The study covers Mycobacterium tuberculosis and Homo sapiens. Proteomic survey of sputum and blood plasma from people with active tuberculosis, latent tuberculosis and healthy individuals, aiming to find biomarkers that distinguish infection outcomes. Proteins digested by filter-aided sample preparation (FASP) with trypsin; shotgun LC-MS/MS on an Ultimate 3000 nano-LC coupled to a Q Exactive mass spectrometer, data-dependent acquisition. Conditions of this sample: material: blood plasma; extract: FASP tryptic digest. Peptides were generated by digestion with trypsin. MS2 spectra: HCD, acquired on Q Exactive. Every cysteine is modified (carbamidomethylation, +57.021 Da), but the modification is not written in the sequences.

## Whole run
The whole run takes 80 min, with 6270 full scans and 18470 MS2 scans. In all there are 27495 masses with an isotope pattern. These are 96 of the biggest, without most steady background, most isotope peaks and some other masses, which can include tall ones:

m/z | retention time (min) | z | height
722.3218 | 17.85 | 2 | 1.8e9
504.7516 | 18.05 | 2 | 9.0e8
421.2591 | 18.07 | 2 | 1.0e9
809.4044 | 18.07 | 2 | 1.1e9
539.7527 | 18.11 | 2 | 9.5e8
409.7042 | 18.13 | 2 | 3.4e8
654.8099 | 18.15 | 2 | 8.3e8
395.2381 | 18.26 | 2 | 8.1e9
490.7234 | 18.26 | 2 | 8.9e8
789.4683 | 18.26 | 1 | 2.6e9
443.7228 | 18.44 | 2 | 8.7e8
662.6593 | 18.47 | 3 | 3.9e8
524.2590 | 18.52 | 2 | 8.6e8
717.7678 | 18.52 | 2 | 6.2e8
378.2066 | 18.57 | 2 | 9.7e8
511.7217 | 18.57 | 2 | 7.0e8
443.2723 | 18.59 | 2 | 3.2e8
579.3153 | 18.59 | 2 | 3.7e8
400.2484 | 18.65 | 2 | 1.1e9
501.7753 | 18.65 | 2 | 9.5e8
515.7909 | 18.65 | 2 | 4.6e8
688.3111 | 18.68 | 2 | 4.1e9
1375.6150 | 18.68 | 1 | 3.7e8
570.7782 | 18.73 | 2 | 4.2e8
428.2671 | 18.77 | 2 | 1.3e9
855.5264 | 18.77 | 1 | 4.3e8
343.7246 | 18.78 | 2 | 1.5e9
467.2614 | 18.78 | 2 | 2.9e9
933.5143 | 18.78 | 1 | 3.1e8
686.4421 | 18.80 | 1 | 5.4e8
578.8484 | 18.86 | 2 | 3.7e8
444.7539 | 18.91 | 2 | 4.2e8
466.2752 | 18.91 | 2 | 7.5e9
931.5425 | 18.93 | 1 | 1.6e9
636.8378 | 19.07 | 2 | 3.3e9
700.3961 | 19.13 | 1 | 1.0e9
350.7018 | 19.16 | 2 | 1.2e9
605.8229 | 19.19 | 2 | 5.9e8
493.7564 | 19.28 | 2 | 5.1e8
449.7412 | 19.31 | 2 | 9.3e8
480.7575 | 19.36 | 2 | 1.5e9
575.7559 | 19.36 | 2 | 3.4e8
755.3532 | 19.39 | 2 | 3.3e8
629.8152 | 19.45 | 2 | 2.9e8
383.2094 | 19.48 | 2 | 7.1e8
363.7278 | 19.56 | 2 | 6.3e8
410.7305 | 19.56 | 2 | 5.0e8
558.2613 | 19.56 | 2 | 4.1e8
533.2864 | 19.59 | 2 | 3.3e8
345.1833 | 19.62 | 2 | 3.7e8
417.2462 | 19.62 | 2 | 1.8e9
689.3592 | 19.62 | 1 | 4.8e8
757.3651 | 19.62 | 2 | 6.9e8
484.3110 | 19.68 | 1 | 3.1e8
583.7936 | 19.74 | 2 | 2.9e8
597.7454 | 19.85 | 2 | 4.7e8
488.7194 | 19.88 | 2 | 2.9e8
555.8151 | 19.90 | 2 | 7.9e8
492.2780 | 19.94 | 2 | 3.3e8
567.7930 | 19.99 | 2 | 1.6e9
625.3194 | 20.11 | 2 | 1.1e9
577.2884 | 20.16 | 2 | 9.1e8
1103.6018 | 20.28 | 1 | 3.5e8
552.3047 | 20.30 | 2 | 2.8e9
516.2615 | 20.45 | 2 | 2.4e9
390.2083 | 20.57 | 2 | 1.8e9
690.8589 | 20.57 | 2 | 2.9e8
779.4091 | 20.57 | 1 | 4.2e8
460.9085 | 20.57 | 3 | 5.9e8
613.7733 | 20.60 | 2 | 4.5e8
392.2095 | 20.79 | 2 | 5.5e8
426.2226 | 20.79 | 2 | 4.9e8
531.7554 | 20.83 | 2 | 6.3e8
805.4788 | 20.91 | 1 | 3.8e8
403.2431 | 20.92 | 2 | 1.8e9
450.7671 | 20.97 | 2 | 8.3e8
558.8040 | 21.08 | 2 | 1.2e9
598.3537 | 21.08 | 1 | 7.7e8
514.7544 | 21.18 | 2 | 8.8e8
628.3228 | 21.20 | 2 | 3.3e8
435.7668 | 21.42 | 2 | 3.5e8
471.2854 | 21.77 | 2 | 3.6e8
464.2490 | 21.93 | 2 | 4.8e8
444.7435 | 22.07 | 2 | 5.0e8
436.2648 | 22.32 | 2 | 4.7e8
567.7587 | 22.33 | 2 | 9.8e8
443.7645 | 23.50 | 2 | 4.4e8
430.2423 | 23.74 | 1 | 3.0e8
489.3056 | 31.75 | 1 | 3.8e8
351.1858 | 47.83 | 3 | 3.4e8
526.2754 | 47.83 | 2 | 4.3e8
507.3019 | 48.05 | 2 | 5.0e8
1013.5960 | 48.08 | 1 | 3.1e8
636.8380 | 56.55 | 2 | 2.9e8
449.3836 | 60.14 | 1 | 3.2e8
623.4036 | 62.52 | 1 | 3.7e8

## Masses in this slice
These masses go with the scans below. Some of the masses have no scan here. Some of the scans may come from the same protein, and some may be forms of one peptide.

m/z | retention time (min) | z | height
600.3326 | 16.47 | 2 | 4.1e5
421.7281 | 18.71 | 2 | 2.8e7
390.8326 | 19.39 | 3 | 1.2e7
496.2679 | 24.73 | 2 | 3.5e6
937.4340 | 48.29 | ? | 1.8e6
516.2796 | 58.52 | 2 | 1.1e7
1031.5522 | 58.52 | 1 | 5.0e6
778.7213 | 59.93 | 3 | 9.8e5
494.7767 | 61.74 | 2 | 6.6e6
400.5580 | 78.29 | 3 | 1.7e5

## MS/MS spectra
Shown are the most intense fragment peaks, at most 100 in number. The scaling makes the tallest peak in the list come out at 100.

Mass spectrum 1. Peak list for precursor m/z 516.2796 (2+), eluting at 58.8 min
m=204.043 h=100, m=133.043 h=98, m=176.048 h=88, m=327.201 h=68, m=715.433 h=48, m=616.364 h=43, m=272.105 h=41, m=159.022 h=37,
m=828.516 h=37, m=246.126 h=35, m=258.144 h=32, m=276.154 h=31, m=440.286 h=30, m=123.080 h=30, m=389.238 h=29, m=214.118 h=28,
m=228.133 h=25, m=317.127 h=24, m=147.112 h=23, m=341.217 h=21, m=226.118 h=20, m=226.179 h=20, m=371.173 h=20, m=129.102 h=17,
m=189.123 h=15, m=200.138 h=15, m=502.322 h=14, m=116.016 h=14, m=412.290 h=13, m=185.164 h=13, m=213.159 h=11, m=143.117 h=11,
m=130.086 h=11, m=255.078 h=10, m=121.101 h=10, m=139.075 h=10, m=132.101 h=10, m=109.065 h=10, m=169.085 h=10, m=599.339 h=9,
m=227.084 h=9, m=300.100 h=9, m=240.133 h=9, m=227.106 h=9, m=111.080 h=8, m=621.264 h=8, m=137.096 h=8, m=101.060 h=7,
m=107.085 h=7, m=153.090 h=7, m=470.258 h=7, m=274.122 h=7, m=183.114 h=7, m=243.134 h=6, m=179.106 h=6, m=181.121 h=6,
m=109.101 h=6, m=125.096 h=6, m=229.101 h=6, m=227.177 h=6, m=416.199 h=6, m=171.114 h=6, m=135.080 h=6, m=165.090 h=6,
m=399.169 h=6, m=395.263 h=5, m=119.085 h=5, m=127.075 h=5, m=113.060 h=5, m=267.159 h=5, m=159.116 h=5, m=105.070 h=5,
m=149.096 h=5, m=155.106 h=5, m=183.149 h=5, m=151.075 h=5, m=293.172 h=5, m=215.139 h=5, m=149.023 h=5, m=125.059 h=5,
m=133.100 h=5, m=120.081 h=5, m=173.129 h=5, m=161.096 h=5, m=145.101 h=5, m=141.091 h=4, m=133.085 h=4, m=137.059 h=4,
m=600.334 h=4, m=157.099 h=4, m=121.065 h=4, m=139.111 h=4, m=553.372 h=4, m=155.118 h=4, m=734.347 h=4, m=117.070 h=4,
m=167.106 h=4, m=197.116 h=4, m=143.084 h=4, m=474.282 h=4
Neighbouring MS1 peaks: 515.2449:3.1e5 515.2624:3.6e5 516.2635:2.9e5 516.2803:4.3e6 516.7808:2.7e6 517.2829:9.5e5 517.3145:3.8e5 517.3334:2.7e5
Interpretation: [Carbamyl]-CLVNLIEK
Confidence: 0.90
Peaks accounted for: 129.102 = y1-18, 130.086 = y1-17, 133.043 = C(cam) immonium, 147.112 = y1, 176.048 = a1, 204.043 = b1, 258.144 = y2-18, 276.154 = y2, 317.127 = b2, 327.201 = internal-LVN, 341.217 = internal-NLI, 389.238 = y3, 416.199 = b3, 440.286 = internal-LVNL, 470.258 = internal-NLIE, 502.322 = y4, 599.339 = y5-17, 616.364 = y5, 715.433 = y6, 828.516 = y7

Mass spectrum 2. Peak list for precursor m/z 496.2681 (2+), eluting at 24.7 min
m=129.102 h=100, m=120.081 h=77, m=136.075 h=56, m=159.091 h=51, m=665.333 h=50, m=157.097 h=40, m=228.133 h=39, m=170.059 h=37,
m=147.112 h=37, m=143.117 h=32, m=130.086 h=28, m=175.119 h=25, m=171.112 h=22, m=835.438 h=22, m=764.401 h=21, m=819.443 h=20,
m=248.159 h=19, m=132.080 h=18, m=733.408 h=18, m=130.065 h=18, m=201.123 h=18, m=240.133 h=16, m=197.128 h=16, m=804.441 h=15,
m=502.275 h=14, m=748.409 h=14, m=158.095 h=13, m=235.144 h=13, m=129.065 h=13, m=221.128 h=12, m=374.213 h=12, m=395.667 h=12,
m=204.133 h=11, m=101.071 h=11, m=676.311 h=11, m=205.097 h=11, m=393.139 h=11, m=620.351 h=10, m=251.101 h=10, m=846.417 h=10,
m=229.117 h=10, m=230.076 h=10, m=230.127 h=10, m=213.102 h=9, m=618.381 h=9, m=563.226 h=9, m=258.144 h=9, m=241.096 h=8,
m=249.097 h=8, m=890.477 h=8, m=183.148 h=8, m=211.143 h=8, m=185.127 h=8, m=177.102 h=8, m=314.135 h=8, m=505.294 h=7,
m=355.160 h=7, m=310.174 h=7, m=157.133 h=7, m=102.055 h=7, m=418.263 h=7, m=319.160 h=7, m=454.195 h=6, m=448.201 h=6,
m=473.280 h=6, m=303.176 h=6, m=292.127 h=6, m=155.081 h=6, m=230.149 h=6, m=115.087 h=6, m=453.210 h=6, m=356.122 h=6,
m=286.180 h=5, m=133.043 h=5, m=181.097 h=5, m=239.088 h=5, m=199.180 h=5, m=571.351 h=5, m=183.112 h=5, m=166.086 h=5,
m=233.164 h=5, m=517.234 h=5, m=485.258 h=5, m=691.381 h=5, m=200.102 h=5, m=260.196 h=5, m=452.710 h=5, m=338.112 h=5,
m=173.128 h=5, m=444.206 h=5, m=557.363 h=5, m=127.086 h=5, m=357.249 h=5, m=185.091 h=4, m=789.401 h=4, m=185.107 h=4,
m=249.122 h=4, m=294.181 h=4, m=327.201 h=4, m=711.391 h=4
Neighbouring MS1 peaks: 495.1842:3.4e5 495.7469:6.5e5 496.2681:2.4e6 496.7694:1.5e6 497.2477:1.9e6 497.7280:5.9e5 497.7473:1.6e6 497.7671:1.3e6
Interpretation: [Carbamyl]-LAVYQAGAR
Confidence: 0.85
Peaks accounted for: 101.071 = Q immonium, 129.102 = a1, 136.075 = Y immonium, 157.097 = b1, 175.119 = y1, 200.102 = internal-AGA, 228.133 = b2, 303.176 = y3, 327.201 = b3, 374.213 = y4, 502.275 = y5, 665.333 = y6, 764.401 = y7, 835.438 = y8

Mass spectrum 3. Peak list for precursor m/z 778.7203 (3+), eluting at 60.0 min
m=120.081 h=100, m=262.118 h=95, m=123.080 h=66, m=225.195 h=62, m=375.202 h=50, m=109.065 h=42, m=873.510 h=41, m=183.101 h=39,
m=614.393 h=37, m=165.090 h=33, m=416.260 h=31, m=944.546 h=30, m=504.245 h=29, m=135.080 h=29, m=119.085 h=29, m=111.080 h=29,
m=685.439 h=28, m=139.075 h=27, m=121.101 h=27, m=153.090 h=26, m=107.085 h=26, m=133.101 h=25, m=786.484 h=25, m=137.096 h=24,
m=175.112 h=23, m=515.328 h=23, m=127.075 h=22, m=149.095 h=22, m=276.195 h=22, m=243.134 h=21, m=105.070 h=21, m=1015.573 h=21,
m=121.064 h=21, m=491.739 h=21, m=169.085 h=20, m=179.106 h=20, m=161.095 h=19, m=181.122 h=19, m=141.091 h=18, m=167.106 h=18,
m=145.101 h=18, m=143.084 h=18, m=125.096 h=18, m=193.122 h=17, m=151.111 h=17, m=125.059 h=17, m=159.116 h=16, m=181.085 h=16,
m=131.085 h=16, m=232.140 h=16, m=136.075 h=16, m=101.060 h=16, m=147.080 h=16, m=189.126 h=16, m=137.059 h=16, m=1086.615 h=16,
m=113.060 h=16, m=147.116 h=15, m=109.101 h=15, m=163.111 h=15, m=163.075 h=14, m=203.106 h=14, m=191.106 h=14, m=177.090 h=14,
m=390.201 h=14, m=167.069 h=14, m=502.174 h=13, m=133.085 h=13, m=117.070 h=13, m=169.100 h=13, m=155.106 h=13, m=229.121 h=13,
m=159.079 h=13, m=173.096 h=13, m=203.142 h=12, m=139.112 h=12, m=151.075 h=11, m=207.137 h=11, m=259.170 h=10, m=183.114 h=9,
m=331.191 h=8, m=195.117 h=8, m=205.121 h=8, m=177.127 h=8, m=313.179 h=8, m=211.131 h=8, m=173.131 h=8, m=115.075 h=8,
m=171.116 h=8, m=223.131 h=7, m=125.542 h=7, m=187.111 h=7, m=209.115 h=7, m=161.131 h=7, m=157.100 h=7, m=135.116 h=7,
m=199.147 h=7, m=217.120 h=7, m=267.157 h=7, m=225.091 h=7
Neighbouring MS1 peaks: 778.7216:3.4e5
Interpretation: [Carbamyl]-AFLEVNEEGSEAAASTAVVIAGR
Confidence: 0.90
Peaks accounted for: 120.081 = F immonium, 232.140 = y2, 262.118 = b2, 375.202 = b3, 390.201 = internal-FLE, 416.260 = y4, 504.245 = b4, 515.328 = y5, 614.393 = y6, 685.439 = y7, 786.484 = y8, 873.510 = y9, 944.546 = y10, 1015.573 = y11, 1086.615 = y12

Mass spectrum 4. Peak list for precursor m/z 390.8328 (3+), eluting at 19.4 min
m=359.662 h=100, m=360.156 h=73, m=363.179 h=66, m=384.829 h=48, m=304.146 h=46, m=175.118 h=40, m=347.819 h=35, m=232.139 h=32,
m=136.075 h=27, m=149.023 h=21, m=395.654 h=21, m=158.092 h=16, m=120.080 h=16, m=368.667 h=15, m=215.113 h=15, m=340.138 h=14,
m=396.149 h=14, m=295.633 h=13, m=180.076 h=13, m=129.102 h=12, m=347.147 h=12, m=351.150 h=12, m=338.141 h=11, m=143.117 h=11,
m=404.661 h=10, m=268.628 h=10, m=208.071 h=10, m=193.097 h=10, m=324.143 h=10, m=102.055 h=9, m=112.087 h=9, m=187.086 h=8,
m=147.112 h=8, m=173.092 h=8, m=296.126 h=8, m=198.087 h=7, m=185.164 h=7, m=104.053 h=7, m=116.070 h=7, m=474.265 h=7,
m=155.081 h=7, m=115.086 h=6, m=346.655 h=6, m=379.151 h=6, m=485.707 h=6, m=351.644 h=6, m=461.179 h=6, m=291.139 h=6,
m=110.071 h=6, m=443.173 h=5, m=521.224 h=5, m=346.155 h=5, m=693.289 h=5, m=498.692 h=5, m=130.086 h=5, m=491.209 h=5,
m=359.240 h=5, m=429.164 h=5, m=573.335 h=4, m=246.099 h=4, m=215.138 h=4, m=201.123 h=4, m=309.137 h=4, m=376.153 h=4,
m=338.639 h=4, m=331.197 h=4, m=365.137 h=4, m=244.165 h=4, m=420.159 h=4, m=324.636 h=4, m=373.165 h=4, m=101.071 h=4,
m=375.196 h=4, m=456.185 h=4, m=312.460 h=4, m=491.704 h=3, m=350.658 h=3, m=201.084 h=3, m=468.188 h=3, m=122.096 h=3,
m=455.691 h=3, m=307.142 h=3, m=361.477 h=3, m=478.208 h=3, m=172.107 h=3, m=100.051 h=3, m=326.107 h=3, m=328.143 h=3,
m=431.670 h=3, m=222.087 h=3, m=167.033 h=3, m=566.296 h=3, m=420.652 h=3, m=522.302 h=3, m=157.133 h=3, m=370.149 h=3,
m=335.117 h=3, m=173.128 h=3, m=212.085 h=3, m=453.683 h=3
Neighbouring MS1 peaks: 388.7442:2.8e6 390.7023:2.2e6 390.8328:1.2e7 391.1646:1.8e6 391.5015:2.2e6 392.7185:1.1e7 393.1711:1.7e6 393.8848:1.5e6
Interpretation: no confident match

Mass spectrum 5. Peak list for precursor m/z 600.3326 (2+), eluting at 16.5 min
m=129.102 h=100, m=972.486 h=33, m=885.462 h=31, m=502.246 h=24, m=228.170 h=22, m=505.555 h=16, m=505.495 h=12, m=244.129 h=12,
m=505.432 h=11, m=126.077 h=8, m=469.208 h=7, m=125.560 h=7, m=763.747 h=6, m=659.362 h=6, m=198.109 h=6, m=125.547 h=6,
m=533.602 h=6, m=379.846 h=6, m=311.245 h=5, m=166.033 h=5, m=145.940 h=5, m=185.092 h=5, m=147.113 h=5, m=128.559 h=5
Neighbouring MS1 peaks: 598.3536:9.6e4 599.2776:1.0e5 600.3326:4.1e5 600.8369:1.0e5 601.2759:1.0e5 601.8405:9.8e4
Interpretation: VKSPELQAEAK
Confidence: 0.90
Peaks accounted for: 129.102 = y1-18, 147.113 = y1, 228.170 = b2, 659.362 = y6, 885.462 = y8, 972.486 = y9

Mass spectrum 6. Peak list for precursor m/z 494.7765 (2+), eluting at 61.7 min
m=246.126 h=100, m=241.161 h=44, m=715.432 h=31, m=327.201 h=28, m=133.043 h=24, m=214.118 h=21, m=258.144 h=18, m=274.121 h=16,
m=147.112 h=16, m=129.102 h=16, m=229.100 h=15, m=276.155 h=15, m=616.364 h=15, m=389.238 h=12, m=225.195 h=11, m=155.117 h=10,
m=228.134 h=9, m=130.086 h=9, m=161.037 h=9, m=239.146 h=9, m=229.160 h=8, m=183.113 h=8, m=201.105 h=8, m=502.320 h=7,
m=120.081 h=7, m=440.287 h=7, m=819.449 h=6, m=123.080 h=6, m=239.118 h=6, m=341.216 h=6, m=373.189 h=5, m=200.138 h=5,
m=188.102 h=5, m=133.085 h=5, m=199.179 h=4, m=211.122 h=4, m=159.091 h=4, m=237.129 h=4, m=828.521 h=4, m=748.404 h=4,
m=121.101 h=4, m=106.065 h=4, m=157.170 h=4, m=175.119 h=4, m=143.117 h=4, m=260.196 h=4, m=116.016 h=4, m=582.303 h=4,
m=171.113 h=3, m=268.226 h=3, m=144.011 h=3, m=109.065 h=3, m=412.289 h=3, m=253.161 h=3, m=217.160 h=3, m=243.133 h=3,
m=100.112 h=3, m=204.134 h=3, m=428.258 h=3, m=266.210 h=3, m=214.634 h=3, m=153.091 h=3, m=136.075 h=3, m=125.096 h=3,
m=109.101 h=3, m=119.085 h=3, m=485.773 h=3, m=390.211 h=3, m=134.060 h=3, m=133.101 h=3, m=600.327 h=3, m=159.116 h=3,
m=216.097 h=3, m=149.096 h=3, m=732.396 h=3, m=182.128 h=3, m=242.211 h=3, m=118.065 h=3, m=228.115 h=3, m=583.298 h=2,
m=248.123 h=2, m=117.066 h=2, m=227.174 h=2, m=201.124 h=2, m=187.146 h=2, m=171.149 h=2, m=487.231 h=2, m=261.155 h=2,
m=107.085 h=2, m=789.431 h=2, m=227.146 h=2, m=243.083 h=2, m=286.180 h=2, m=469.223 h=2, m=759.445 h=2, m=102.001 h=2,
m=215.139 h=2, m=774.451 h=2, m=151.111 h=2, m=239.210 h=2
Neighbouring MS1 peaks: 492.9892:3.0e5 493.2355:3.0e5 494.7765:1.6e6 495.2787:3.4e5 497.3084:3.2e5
Relative to scan 1, the neutral mass is about 43.01 Da lighter. Recurring here: scan 1's y1, y2, y3, y4, y5, y6 and y7. Moved by the same mass: scan 1's b2 to 274.121, b3 to 373.189.
Interpretation: CLVNLIEK
Confidence: 0.99
Peaks accounted for: 129.102 = y1-18, 130.086 = y1-17, 133.043 = a1, 147.112 = y1, 199.179 = internal-LI-28, 200.138 = internal-NL-28, 214.118 = internal-VN, 215.139 = internal-IE-28, 227.174 = internal-LI, 228.134 = internal-NL, 243.133 = internal-IE, 246.126 = a2, 258.144 = y2-18, 274.121 = b2, 276.155 = y2, 327.201 = internal-LVN, 341.216 = internal-NLI, 373.189 = b3, 389.238 = y3, 440.287 = internal-LVNL, 469.223 = b4-18, 485.773 = prec-18(2+), 487.231 = b4, 502.320 = y4, 582.303 = b5-18, 616.364 = y5, 715.432 = y6, 828.521 = y7

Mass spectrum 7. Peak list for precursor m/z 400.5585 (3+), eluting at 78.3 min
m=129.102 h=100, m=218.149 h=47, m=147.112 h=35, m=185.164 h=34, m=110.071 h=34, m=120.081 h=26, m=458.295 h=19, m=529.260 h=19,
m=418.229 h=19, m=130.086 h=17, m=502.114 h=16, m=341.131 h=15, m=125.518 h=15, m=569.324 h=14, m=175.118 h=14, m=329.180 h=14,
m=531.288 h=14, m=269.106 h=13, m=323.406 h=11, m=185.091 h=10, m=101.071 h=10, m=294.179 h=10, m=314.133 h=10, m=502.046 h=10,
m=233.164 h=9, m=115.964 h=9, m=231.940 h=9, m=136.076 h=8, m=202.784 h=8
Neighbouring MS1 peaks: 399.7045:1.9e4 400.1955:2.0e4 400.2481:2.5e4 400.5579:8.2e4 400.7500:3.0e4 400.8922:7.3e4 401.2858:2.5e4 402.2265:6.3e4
Interpretation: KKGYIWEFK with an M+1 precursor
Confidence: 0.55
Close rivals: KIRMHQTSAK (0.10)
Peaks accounted for, assuming the first: 120.081 = F immonium, 129.102 = b2(2+), 130.086 = y1-17, 136.076 = Y immonium, 147.112 = y1, 294.179 = y2

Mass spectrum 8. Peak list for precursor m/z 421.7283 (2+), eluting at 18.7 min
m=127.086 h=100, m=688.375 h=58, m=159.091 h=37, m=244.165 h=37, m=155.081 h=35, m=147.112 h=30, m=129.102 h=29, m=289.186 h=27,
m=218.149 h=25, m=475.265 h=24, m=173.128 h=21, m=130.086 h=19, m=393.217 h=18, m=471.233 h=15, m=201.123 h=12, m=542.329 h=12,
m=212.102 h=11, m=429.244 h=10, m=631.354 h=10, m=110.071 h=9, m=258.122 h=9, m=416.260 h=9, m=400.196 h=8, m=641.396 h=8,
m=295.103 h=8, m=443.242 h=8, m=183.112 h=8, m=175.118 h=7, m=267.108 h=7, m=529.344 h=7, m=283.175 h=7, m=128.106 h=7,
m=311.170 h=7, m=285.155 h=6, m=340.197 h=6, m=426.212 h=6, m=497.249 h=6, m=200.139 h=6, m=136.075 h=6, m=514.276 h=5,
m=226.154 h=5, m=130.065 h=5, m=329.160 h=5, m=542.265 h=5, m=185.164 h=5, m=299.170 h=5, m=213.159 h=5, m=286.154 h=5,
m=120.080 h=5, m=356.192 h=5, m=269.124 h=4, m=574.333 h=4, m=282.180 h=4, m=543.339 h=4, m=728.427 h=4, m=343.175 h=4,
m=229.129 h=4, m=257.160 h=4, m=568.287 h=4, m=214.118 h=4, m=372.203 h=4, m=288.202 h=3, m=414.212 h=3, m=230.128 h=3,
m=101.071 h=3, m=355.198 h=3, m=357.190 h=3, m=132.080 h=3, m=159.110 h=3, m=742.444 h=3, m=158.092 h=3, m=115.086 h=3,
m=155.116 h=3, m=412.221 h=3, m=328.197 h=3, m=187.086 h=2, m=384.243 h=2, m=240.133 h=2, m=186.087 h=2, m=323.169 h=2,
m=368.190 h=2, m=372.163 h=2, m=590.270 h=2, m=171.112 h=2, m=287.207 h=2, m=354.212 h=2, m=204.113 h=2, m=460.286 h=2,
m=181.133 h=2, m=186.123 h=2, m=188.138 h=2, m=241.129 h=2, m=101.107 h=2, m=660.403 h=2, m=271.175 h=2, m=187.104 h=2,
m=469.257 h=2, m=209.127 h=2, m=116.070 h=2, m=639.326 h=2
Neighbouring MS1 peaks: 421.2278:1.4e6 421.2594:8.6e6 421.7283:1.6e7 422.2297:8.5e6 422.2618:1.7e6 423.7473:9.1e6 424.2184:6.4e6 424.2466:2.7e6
Interpretation: GPGGVWAAK
Confidence: 0.99
Peaks accounted for: 101.107 = K immonium, 127.086 = a2, 129.102 = y1-18, 130.086 = y1-17, 147.112 = y1, 155.081 = b2, 159.091 = W immonium, 200.139 = y2-18, 201.123 = y2-17, 212.102 = b3, 214.118 = internal-GGV, 218.149 = y2, 230.128 = internal-WA-28, 241.129 = a4, 258.122 = internal-WA, 269.124 = b4, 271.175 = y3-18, 286.154 = internal-VW, 289.186 = y3, 311.170 = internal-PGGV, 329.160 = internal-WAA, 340.197 = a5, 343.175 = internal-GVW, 357.190 = internal-VWA, 368.190 = b5, 393.217 = y8(2+), 400.196 = internal-GGVW, 414.212 = internal-GVWA, 475.265 = y4, 497.249 = internal-PGGVW, 568.287 = internal-PGGVWA, 574.333 = y5, 631.354 = y6, 688.375 = y7
Another precursor seems to contribute: VTVLGQPK (2+), giving 244.165 = y2, 429.244 = y4, 542.329 = y5, 641.396 = y6, 742.444 = y7

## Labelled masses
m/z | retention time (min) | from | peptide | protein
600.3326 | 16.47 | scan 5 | VKSPELQAEAK | APOA2
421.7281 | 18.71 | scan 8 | GPGGVWAAK | SAA4
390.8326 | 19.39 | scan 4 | unknown | -
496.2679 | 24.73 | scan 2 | [Carbamyl]-LAVYQAGAR | APOE
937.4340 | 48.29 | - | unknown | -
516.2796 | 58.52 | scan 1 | [Carbamyl]-CLVNLIEK | CFB
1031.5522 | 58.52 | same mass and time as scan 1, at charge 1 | [Carbamyl]-CLVNLIEK | CFB
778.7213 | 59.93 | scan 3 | [Carbamyl]-AFLEVNEEGSEAAASTAVVIAGR | SERPINC1
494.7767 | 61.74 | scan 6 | CLVNLIEK | CFB
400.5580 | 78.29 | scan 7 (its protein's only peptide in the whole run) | KKGYIWEFK with an M+1 precursor (uncertain) | SHLD2, if the peptide is right (rests on one peptide)